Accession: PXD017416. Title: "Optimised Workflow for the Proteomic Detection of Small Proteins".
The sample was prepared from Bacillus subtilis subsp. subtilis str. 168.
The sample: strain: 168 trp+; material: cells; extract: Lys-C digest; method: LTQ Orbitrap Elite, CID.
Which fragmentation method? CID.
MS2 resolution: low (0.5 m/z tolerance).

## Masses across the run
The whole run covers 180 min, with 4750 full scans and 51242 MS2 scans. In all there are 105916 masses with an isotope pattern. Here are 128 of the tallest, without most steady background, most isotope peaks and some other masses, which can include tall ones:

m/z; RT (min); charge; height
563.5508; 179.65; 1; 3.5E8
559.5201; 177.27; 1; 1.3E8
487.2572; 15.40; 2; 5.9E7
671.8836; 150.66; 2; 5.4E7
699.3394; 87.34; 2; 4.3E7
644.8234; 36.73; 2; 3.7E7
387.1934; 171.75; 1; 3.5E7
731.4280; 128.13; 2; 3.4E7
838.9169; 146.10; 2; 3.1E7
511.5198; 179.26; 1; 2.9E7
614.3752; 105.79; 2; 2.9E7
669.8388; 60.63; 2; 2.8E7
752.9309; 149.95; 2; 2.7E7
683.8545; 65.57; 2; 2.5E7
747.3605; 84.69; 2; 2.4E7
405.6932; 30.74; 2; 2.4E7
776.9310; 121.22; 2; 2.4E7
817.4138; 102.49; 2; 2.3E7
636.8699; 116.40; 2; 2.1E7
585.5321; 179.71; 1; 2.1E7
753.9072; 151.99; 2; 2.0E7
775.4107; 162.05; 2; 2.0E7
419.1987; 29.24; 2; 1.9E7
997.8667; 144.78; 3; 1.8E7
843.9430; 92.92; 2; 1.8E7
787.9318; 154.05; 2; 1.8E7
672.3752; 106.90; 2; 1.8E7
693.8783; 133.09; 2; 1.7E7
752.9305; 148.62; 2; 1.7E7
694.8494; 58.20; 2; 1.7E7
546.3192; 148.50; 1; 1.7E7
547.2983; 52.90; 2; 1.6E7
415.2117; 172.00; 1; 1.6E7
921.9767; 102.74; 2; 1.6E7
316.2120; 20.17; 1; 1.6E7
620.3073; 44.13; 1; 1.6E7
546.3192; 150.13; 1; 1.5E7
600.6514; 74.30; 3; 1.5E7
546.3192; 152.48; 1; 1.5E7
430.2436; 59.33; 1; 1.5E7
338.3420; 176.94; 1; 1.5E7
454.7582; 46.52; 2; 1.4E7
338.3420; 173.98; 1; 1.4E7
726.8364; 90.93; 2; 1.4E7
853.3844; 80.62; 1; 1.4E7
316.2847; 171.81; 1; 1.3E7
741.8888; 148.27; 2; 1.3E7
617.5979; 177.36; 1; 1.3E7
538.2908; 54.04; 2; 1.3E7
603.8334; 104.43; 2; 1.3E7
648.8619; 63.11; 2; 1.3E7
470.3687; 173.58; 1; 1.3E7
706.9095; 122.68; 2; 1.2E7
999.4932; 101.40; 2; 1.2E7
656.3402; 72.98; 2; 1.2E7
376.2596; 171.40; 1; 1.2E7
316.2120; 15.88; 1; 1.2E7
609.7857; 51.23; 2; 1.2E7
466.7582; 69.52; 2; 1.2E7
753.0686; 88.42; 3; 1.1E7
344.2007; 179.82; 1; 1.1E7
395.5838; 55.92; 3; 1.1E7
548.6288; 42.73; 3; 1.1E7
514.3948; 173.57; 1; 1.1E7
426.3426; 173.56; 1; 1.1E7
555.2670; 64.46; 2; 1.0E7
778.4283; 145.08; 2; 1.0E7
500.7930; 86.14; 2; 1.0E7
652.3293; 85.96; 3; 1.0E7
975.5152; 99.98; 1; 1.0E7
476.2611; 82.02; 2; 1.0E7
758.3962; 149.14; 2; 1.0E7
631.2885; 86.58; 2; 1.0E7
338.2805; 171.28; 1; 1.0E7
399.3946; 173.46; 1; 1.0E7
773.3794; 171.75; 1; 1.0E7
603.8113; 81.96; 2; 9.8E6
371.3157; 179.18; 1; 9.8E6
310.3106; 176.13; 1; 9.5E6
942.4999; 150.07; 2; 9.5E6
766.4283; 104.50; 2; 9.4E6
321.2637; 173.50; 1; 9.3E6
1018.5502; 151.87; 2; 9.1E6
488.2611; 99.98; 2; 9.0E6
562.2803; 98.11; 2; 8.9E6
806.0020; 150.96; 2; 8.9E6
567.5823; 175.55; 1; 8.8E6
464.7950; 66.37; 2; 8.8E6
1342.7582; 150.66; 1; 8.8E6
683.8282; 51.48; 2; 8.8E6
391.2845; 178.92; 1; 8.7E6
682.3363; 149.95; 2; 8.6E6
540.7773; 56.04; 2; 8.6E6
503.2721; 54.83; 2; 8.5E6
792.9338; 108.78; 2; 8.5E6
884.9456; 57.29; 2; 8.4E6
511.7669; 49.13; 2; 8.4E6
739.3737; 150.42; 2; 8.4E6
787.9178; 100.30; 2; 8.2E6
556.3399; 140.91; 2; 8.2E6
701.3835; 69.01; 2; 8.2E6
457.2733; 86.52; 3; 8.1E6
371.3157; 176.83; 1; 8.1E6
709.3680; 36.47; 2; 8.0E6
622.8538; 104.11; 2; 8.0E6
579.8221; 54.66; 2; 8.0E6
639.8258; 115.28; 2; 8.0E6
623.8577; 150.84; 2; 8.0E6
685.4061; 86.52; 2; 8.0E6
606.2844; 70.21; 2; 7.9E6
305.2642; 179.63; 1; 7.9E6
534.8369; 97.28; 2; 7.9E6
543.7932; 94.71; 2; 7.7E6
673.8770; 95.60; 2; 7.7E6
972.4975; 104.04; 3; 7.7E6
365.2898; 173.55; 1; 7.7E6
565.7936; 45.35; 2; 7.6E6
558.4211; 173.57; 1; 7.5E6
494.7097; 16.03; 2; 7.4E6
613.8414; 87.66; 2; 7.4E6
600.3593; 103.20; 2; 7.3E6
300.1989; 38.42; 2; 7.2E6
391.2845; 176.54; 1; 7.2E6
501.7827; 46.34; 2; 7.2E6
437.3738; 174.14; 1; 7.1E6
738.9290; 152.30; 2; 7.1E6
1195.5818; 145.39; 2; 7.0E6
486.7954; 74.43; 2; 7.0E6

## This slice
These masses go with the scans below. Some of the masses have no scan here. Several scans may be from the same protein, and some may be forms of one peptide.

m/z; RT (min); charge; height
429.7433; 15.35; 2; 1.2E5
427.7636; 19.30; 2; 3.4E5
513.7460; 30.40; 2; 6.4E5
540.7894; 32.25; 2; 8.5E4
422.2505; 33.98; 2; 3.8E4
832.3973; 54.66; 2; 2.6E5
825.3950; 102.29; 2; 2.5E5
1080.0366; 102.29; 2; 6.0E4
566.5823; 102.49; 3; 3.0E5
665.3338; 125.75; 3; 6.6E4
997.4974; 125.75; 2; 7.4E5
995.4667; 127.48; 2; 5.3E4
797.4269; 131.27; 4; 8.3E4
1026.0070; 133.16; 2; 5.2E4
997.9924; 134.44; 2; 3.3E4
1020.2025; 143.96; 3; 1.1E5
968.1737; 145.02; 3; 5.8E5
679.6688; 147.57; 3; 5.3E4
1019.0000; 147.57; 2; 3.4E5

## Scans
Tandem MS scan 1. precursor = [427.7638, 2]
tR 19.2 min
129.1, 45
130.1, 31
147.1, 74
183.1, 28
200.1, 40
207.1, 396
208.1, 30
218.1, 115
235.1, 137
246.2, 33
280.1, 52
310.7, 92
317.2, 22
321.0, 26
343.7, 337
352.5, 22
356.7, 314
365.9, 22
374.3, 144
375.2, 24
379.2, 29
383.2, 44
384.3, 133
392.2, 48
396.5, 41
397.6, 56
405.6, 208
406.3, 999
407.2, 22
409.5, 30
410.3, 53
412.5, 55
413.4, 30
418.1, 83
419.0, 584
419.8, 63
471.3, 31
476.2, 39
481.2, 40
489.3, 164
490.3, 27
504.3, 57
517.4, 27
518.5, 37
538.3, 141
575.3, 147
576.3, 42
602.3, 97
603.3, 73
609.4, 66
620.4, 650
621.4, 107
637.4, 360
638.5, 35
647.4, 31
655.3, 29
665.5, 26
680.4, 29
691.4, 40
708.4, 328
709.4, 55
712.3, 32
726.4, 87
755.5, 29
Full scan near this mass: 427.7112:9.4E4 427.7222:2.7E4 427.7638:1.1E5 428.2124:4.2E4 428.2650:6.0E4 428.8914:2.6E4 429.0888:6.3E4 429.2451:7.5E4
Annotation:
147.1: y1
218.1: y2
317.2: y3
655.3: y7
538.3: b5
637.4: b6
708.4: b7
129.1: y1-H2O
620.4: b6-NH3
691.4: b7-NH3
419.0: p-H2O^2
621.4: b6-NH3 M+1
709.4: b7 M+1
Sequences that fit: {"[+43.0058]-RVAPAVAK": 0.80, "other": 0.20}
From: Bifunctional malic/malolactic enzyme (ytsJ, O34962), if the peptide is right

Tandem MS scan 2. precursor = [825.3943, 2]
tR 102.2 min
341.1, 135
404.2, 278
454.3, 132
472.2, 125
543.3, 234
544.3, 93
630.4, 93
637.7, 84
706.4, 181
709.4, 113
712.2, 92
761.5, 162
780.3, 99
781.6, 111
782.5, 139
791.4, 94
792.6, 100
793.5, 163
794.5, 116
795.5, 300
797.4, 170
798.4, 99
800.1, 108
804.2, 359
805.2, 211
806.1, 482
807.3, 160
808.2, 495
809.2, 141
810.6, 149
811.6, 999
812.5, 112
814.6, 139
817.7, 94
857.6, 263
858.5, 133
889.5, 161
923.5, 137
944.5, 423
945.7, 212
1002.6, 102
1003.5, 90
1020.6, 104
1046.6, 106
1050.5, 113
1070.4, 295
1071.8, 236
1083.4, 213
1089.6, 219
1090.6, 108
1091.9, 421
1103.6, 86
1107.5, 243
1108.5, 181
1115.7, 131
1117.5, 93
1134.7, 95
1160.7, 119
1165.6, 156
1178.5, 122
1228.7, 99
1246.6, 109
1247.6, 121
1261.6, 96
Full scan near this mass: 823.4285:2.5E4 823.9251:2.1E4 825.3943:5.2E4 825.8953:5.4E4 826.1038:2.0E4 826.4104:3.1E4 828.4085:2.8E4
Annotation:
404.2: y3
944.5: y9
1107.5: y10
1178.5: y11
472.2: b4
543.3: b5
706.4: b6
793.5: b7
1046.6: b10
1117.5: b11
1246.6: b12
341.1: b3-H2O
454.3: b4-H2O
1228.7: b12-H2O
1089.6: y10-H2O or a11
544.3: b5 M+1
1108.5: y10 M+1
Sequences that fit: {"[+43.0058]-DLSLAYSPGVAEPC[+57.0215]K": 0.85, "other": 0.15}
From: Bifunctional malic/malolactic enzyme (ytsJ, O34962)

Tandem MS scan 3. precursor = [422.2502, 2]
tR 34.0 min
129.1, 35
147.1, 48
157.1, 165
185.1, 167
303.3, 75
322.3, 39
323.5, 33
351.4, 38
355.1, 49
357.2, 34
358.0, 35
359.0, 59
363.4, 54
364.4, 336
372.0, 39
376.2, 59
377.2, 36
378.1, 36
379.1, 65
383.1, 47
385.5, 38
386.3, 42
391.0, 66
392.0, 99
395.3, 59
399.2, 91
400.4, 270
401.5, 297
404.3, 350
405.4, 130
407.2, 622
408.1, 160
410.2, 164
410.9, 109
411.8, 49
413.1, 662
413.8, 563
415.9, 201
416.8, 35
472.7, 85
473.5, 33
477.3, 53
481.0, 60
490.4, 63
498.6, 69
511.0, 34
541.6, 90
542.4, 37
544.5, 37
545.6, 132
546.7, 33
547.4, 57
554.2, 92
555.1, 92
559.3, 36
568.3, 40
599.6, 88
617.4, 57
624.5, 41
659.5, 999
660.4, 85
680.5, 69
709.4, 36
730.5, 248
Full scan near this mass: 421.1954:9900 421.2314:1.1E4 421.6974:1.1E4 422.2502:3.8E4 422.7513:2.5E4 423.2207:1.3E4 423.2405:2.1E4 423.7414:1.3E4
Annotation:
147.1: y1
303.3: y3
545.6: y5
659.5: y6
730.5: y7
185.1: b2
410.2: b4-H2O
680.5: b7-NH3
157.1: a2
413.1: p-H2O^2
546.7: y5 M+1
660.4: y6 M+1
Sequences that fit: {"LANELGVK": 0.90}
From: Isoprenyl transferase (uppS, O31751)

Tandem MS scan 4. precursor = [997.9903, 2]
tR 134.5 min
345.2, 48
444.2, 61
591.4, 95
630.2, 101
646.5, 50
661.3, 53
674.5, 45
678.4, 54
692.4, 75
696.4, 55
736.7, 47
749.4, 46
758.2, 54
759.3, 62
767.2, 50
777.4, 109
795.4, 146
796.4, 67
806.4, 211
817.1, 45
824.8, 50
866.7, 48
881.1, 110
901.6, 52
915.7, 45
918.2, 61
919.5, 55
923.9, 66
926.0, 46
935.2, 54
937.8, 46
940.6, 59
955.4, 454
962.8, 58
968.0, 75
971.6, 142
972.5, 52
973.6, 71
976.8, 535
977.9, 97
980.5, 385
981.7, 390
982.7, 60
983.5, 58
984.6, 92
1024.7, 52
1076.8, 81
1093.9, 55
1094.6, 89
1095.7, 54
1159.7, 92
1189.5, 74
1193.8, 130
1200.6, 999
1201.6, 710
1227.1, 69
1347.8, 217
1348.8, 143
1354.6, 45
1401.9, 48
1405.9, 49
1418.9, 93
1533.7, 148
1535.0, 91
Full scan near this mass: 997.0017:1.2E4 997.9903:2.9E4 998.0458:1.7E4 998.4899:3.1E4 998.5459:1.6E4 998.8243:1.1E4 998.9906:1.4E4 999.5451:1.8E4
Annotation:
591.4: y5
692.4: y6
806.4: y7
919.5: y8
1200.6: y11
1347.8: y12
1418.9: y13
1533.7: y14
817.1: y15^2
881.1: y17^2
795.4: b8
1076.8: b11
901.6: y8-H2O
973.6: y9-NH3
345.2: b4-H2O
444.2: b5-H2O
630.2: b7-H2O
777.4: b8-H2O
796.4: b8 M+1
1201.6: y11 M+1
1348.8: y12 M+1
Sequences that fit: {"SFAGVDAFPIALNTN[+0.9840]DVDK": 0.80, "SFAGVDAFPIALN[+0.9840]TNDVDK": 0.10}
Localization is not certain.
From: Bifunctional malic/malolactic enzyme (ytsJ, O34962)

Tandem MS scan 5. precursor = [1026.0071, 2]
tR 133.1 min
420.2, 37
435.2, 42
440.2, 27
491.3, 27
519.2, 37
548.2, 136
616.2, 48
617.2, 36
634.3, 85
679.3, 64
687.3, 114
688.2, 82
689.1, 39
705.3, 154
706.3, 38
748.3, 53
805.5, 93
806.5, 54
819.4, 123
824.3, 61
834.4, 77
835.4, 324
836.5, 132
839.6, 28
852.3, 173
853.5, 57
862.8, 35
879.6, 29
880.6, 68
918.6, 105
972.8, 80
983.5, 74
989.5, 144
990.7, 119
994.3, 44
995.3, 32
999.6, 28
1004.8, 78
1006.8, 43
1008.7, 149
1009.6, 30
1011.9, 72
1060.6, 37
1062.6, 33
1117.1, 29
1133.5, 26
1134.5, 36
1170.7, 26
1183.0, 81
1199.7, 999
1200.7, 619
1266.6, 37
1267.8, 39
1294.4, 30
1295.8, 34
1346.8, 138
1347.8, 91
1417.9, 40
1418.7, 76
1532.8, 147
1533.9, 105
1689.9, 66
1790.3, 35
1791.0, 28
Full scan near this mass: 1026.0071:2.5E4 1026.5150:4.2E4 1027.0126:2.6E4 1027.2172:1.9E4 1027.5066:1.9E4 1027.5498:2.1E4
Annotation:
805.5: y7
918.6: y8
989.5: y9
1199.7: y11
1346.8: y12
1417.9: y13
1532.8: y14
880.6: y17^2
420.2: b4
519.2: b5
634.3: b6
705.3: b7
852.3: b8
1062.6: b10
1133.5: b11
616.2: b6-H2O
687.3: b7-H2O
834.4: b8-H2O
491.3: a5
824.3: a8
706.3: b7 M+1
806.5: y7 M+1
853.5: b8 M+1
1200.7: y11 M+1
1347.8: y12 M+1
1533.9: y14 M+1
Sequences that fit: {"[+57.0215]-SFAGVDAFPIALNTNDVDK": 0.65, "other": 0.35}
From: Bifunctional malic/malolactic enzyme (ytsJ, O34962), if the peptide is right

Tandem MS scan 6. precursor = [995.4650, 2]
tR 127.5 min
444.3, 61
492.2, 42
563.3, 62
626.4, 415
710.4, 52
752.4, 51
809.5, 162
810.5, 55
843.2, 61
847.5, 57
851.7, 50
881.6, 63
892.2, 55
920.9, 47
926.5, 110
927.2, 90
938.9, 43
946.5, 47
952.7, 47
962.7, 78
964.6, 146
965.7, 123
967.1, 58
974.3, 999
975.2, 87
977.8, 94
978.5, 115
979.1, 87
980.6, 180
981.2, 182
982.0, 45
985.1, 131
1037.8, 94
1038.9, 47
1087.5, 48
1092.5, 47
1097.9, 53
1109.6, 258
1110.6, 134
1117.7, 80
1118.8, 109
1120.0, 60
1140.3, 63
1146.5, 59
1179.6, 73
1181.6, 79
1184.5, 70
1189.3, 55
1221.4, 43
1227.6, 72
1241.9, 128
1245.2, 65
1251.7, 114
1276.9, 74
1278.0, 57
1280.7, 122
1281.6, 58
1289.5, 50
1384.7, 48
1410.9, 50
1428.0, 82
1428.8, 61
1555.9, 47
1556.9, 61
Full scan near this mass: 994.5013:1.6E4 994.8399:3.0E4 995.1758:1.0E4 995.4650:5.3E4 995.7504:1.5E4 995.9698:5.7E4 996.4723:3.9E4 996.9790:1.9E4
Annotation: no assignments
Sequences that fit: not identified

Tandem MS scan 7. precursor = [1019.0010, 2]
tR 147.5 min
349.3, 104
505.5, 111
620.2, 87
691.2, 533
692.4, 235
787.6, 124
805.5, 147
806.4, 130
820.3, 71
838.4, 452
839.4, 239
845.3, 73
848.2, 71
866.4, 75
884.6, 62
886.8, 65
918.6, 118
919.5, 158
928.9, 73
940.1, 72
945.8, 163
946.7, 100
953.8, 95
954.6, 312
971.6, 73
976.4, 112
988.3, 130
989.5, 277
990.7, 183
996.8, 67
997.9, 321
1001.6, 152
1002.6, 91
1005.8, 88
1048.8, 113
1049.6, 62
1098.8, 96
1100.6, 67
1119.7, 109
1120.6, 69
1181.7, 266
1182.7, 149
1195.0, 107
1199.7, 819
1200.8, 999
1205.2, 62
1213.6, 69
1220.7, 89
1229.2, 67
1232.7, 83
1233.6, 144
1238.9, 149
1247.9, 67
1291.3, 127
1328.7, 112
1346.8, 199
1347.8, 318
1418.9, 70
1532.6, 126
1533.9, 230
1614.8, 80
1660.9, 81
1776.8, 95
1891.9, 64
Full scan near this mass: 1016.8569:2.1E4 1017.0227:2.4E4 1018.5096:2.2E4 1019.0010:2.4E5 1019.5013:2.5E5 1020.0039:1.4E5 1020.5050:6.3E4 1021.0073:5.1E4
Annotation:
805.5: y7
918.6: y8
989.5: y9
1199.7: y11
1532.6: y14
845.3: y16^2
349.3: b3
505.5: b5
620.2: b6
838.4: b8
1048.8: b10
1119.7: b11
1232.7: b12
971.6: y9-H2O
1181.7: y11-H2O
1614.8: y15-NH3
820.3: b8-H2O
1533.9: a15
691.2: b7 or y6
1328.7: b13-H2O or y12-H2O
1346.8: y12 or b13
839.4: b8 M+1
990.7: y9 M+1
1049.6: b10 M+1
1120.6: b11 M+1
1182.7: y11-H2O M+1
Sequences that fit: {"[+43.0058]-SFAGVDAFPIALNTNDVDK": 0.85, "other": 0.15}
From: Bifunctional malic/malolactic enzyme (ytsJ, O34962)

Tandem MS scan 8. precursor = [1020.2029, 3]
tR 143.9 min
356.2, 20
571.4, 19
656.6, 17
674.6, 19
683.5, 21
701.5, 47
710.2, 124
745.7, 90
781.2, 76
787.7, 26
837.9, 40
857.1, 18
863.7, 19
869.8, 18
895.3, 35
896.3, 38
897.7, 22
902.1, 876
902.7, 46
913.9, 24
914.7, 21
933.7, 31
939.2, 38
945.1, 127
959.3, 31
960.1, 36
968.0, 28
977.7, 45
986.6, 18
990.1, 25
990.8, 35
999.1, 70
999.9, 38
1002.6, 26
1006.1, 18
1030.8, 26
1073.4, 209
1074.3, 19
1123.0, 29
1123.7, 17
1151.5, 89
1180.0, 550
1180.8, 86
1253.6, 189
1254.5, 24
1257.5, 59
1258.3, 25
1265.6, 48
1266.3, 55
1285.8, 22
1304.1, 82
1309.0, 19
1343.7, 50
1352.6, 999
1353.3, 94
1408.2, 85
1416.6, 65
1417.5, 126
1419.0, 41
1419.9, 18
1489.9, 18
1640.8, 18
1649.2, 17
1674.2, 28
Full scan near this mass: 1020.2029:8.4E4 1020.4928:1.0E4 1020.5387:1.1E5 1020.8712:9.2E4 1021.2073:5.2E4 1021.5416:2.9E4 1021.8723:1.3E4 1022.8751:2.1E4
Annotation:
745.7: y12^2
895.3: y15^2
1073.4: y18^2
1151.5: y20^2
1180.0: y21^2
1304.1: y23^2
1352.6: y24^2
902.1: y24^3
1416.6: y25^2
945.1: y25^3
356.2: b3
701.5: b6
1640.8: b16
1257.5: b23^2
683.5: b6-H2O
1253.6: b12-NH3 or y22^2
1408.2: y25-NH3^2 or y25-H2O^2
Sequences that fit: {"LLEPTFGGVNLEDIAAPNC[+57.0215]FIIEERLK": 0.99}
From: Bifunctional malic/malolactic enzyme (ytsJ, O34962)

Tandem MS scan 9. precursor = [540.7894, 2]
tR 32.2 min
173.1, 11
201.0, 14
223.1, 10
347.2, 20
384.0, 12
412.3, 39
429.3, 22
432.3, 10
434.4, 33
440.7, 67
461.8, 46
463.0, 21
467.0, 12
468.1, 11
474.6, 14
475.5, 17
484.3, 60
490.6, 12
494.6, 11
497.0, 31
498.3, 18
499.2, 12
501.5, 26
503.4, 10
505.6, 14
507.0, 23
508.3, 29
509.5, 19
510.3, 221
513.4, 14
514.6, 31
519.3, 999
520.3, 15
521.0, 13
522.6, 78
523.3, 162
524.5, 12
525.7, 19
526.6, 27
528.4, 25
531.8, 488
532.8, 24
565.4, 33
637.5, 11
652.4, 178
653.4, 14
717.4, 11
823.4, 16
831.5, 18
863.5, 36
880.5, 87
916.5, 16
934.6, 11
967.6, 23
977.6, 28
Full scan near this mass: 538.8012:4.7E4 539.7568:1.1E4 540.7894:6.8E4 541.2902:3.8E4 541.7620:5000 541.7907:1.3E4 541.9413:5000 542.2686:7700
Annotation:
347.2: y3
434.4: y4
565.4: y5
652.4: y6
880.5: y8
967.6: y9
484.3: y9^2
429.3: b4
863.5: y8-NH3
531.8: p-H2O^2
653.4: y6 M+1
Sequences that fit: {"LSGK[+43.0058]SMSSIK": 0.90}
From: Bifunctional malic/malolactic enzyme (ytsJ, O34962)

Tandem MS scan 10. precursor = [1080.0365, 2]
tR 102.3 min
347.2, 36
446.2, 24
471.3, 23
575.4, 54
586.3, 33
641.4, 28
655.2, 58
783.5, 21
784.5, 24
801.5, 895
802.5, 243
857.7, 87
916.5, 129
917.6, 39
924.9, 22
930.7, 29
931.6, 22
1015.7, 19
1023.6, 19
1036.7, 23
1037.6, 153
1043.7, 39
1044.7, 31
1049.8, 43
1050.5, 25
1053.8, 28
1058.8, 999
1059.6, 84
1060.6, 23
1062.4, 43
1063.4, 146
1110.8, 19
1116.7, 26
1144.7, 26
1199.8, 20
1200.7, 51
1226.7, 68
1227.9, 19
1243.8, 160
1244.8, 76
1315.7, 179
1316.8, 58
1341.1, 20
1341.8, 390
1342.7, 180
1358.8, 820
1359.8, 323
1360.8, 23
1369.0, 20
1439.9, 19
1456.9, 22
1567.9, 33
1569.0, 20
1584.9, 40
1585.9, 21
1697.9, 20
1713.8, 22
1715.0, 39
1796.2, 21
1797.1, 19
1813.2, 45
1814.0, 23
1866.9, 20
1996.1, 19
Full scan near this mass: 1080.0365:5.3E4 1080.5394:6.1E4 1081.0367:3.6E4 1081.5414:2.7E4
Annotation:
347.2: y3
575.4: y5
801.5: y7
916.5: y8
1456.9: y13
446.2: b4
930.7: b9
1043.7: b10
1144.7: b11
1243.8: b12
1358.8: b13
1584.9: b15
1713.8: b16
1813.2: b17
783.5: y7-H2O
784.5: y7-NH3
1369.0: y12-NH3
1439.9: y13-NH3
586.3: b6-H2O
1226.7: b12-NH3
1341.8: b13-NH3
1567.9: b15-NH3
1866.9: b18-NH3
1996.1: b19-NH3
857.7: y16^2 or b16^2
802.5: y7 M+1
917.6: y8 M+1
931.6: b9 M+1
1044.7: b10 M+1
1227.9: b12-NH3 M+1
1244.8: b12 M+1
1342.7: b13-NH3 M+1
1359.8: b13 M+1
1569.0: b15-NH3 M+1
1585.9: b15 M+1
1814.0: b17 M+1
Sequences that fit: {"[+43.0058]-AAMETGVARITVDPEEVAEK": 0.70, "other": 0.30}
From: Bifunctional malic/malolactic enzyme (ytsJ, O34962), if the peptide is right

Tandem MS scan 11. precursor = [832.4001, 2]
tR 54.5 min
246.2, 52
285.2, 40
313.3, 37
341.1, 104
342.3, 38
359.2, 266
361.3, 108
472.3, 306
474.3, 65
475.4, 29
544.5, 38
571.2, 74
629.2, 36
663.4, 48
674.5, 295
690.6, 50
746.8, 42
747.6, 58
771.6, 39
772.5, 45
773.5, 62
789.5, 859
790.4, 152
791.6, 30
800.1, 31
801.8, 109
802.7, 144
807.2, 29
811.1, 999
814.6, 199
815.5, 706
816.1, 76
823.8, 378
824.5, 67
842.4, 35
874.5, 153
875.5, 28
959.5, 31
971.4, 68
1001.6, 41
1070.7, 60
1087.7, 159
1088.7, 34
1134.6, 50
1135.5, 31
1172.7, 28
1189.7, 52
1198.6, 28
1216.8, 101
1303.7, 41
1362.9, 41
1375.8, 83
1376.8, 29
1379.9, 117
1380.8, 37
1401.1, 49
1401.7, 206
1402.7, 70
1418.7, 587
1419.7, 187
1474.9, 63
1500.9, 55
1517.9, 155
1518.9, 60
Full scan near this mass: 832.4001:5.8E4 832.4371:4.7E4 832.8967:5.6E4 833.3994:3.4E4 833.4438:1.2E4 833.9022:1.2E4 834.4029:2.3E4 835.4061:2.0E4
Annotation:
246.2: y2
361.3: y3
475.4: y4
663.4: y6
874.5: y8
1087.7: y10
544.5: y10^2
1216.8: y11
1379.9: y12
690.6: y12^2
285.2: b3
1001.6: b9
1189.7: b11
1303.7: b12
1418.7: b13
1517.9: b14
1070.7: y10-NH3
1198.6: y11-H2O
1474.9: y13-H2O
772.5: b7-H2O
773.5: b7-NH3
1172.7: b11-NH3
1401.7: b13-NH3
1500.9: b14-NH3
823.8: p-H2O^2
875.5: y8 M+1
1088.7: y10 M+1
1380.8: y12 M+1
1402.7: b13-NH3 M+1
1419.7: b13 M+1
1518.9: b14 M+1
Sequences that fit: {"[+43.0058]-GAIYEGRPNGMNDVK": 0.80, "other": 0.20}
From: Bifunctional malic/malolactic enzyme (ytsJ, O34962), if the peptide is right

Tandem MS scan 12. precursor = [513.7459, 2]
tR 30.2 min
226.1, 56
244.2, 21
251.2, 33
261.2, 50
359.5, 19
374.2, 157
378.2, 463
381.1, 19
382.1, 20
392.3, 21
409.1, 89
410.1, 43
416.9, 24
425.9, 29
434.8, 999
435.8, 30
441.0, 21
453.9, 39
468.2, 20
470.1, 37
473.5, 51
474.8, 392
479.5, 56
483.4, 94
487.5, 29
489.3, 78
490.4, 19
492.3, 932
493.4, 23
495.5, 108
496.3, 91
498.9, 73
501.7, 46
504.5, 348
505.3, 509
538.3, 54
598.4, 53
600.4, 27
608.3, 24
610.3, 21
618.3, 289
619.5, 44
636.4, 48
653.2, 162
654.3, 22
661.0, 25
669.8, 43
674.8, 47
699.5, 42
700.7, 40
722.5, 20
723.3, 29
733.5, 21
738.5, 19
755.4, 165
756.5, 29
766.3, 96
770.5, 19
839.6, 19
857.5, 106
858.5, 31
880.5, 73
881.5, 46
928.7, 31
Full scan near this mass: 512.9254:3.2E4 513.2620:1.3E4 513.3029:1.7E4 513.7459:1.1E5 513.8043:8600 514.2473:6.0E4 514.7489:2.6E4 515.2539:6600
Annotation:
261.2: y2
374.2: y3
489.3: y4
618.3: y5
755.4: y6
378.2: y6^2
434.8: y7^2
409.1: b3
538.3: b4
653.2: b5
766.3: b6
880.5: b7
600.4: y5-H2O
504.5: p-H2O^2
490.4: y4 M+1
619.5: y5 M+1
654.3: b5 M+1
756.5: y6 M+1
881.5: b7 M+1
Sequences that fit: {"[+43.0058]-DIHEDINK": 0.80, "other": 0.20}
From: Bifunctional malic/malolactic enzyme (ytsJ, O34962), if the peptide is right

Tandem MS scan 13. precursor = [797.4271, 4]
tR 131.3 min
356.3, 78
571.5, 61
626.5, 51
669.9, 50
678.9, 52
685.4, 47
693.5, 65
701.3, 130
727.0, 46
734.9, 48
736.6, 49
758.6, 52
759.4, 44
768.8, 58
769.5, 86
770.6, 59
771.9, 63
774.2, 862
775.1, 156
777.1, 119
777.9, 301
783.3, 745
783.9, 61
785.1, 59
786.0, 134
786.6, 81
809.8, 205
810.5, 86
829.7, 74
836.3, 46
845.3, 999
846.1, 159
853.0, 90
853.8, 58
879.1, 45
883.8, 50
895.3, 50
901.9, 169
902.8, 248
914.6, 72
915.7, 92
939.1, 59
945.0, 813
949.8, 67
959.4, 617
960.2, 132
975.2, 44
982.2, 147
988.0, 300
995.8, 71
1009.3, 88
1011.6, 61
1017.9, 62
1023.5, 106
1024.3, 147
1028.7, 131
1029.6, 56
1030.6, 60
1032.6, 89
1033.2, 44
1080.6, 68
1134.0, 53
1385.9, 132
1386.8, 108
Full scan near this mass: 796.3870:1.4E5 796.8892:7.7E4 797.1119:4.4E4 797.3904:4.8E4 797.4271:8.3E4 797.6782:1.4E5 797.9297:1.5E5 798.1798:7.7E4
Relative to scan 8, this peptide measures about 128.09 Da heavier. Recurring here: that scan's b3. Shifted by that mass, divided by the ion's charge: that scan's y12^2 to 809.8 (y13^2 here), y15^2 to 959.4 (y16^2 here), y24^3 to 945.0 (y25^3 here), y25^3 to 988.0 (y26^3 here).
Annotation:
915.7: y7
774.2: y12^2
809.8: y13^2
845.3: y14^2
901.9: y15^2
959.4: y16^2
1023.5: y17^2
945.0: y25^3
988.0: y26^3
356.3: b3
758.6: b7
914.6: b9
1385.9: b13
1011.6: b10-NH3
1028.7: b10 or y8
1386.8: b13 M+1
Sequences that fit: {"LLEPTFGGVNLEDIAAPNC[+57.0215]FIIEERLKK": 0.90}
From: Bifunctional malic/malolactic enzyme (ytsJ, O34962)

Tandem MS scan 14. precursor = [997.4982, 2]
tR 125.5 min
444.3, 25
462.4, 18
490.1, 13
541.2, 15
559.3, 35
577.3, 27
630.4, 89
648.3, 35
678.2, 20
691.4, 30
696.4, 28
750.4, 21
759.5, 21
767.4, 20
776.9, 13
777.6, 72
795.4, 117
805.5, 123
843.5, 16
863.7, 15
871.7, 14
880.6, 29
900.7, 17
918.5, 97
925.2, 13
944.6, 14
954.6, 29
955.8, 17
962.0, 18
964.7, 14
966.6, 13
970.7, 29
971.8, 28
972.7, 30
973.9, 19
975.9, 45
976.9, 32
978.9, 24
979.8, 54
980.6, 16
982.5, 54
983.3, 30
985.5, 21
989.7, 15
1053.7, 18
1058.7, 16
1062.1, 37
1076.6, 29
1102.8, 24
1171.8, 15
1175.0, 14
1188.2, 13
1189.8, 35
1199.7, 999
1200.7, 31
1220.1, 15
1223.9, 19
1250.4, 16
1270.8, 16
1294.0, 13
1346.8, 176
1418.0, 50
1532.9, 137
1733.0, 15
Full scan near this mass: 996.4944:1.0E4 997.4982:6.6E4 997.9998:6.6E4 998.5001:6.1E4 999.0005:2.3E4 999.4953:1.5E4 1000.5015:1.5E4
Compared with scan 7, this peptide measures about 43.01 Da lighter. Shared peaks include that scan's y7, y8, y11 and y14. Shifted by that mass: that scan's b6 to 577.3, b8 to 795.4, b11 to 1076.6, b12 to 1189.8.
Annotation:
691.4: y6
805.5: y7
918.5: y8
1199.7: y11
1346.8: y12
1532.9: y14
880.6: y17^2
577.3: b6
648.3: b7
795.4: b8
1076.6: b11
1189.8: b12
444.3: b5-H2O
559.3: b6-H2O
630.4: b7-H2O
767.4: a8
1200.7: y11 M+1
Sequences that fit: {"SFAGVDAFPIALNTNDVDK": 0.99}
From: Bifunctional malic/malolactic enzyme (ytsJ, O34962)

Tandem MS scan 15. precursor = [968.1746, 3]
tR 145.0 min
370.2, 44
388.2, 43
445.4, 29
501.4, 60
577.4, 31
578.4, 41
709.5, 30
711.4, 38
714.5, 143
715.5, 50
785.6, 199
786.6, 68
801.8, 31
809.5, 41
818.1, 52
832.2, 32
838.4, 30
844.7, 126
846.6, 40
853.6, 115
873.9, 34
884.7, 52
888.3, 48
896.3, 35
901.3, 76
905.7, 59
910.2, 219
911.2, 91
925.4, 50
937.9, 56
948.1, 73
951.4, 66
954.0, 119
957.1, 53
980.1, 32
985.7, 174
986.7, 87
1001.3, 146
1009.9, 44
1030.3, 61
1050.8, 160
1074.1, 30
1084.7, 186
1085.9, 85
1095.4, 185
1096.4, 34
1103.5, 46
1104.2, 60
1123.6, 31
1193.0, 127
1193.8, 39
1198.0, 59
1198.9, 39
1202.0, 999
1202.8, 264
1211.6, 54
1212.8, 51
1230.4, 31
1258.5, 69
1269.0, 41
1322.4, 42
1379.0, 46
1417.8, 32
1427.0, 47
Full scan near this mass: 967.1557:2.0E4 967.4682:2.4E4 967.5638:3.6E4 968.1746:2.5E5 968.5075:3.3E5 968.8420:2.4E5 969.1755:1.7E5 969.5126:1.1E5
Annotation:
445.4: y4
714.5: y7
785.6: y8
884.7: y9
985.7: y10
1084.7: y11
1198.0: y12
1269.0: y13
1427.0: y15
846.6: y17^2
1030.3: y20^2
1103.5: y21^2
1202.0: y23^2
388.2: b3
501.4: b4
1211.6: b10
818.1: b14^2
853.6: b15^2
910.2: b16^2
1095.4: b20^2
1123.6: b21^2
1322.4: b25^2
1379.0: b26^2
1193.0: y23-H2O^2
370.2: b3-H2O
1001.3: b18-H2O^2
1050.8: b19-H2O^2
715.5: y7 M+1
786.6: y8 M+1
986.7: y10 M+1
1085.9: y11 M+1
1198.9: y12 M+1
1212.8: b10 M+1
Sequences that fit: {"[+43.0058]-ETNIPVFHDDQHGTAIVTVAGLVNALK": 0.85, "other": 0.15}
From: Bifunctional malic/malolactic enzyme (ytsJ, O34962)

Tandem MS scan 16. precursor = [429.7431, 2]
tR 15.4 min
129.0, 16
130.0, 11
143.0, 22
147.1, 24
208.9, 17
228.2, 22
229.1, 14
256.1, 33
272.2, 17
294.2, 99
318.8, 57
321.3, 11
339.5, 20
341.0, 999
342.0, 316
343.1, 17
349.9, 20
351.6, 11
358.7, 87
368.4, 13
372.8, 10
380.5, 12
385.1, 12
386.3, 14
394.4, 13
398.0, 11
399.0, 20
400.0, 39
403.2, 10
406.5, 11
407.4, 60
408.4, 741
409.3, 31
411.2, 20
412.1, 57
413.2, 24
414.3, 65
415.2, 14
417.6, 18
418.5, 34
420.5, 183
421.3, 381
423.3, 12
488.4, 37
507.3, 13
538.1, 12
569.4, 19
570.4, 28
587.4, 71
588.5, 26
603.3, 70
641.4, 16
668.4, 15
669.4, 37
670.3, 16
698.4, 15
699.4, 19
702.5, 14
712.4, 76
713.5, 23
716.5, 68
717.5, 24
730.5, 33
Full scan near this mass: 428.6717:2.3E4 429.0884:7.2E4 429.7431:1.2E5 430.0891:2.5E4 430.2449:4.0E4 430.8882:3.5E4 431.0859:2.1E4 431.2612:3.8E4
Annotation:
147.1: y1
488.4: y4
587.4: y5
294.2: y5^2
716.5: y6
358.7: y6^2
143.0: b1
712.4: b6
570.4: y5-NH3
420.5: p-H2O^2
588.5: y5 M+1
713.5: b6 M+1
717.5: y6 M+1
Sequences that fit: {"[+43.0058]-VEVRNAK": 0.80, "other": 0.20}
From: Bifunctional malic/malolactic enzyme (ytsJ, O34962), if the peptide is right

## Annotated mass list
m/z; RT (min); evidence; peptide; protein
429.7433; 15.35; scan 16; [+43.0058]-VEVRNAK (uncertain); ytsJ, if the peptide is right
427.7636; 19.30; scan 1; [+43.0058]-RVAPAVAK (uncertain); ytsJ, if the peptide is right
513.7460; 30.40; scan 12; [+43.0058]-DIHEDINK (uncertain); ytsJ, if the peptide is right
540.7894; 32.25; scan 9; LSGK[+43.0058]SMSSIK; ytsJ
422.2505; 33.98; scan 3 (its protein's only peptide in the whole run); LANELGVK; uppS (rests on one peptide)
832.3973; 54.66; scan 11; [+43.0058]-GAIYEGRPNGMNDVK (uncertain); ytsJ, if the peptide is right
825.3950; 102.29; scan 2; [+43.0058]-DLSLAYSPGVAEPC[+57.0215]K; ytsJ
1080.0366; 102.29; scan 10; [+43.0058]-AAMETGVARITVDPEEVAEK (uncertain); ytsJ, if the peptide is right
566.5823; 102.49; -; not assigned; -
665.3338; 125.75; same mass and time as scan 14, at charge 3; SFAGVDAFPIALNTNDVDK; ytsJ
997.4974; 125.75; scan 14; SFAGVDAFPIALNTNDVDK; ytsJ
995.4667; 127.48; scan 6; not assigned; -
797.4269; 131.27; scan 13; LLEPTFGGVNLEDIAAPNC[+57.0215]FIIEERLKK; ytsJ
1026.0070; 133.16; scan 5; [+57.0215]-SFAGVDAFPIALNTNDVDK (uncertain); ytsJ, if the peptide is right
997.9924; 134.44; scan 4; SFAGVDAFPIALNTN[+0.9840]DVDK (site uncertain); ytsJ
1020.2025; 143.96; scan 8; LLEPTFGGVNLEDIAAPNC[+57.0215]FIIEERLK; ytsJ
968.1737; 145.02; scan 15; [+43.0058]-ETNIPVFHDDQHGTAIVTVAGLVNALK; ytsJ
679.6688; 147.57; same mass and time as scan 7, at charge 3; [+43.0058]-SFAGVDAFPIALNTNDVDK; ytsJ
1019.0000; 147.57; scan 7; [+43.0058]-SFAGVDAFPIALNTNDVDK; ytsJ

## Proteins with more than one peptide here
- Scans 2, 4, 7, 8, 9, 13, 14 and 15: 6 peptides of Bifunctional malic/malolactic enzyme (ytsJ, O34962). These scans cover residues 31-45, 97-115 and 122-186 of its 410 residues. Scans 1, 5, 10, 11, 12 and 16 may belong here too.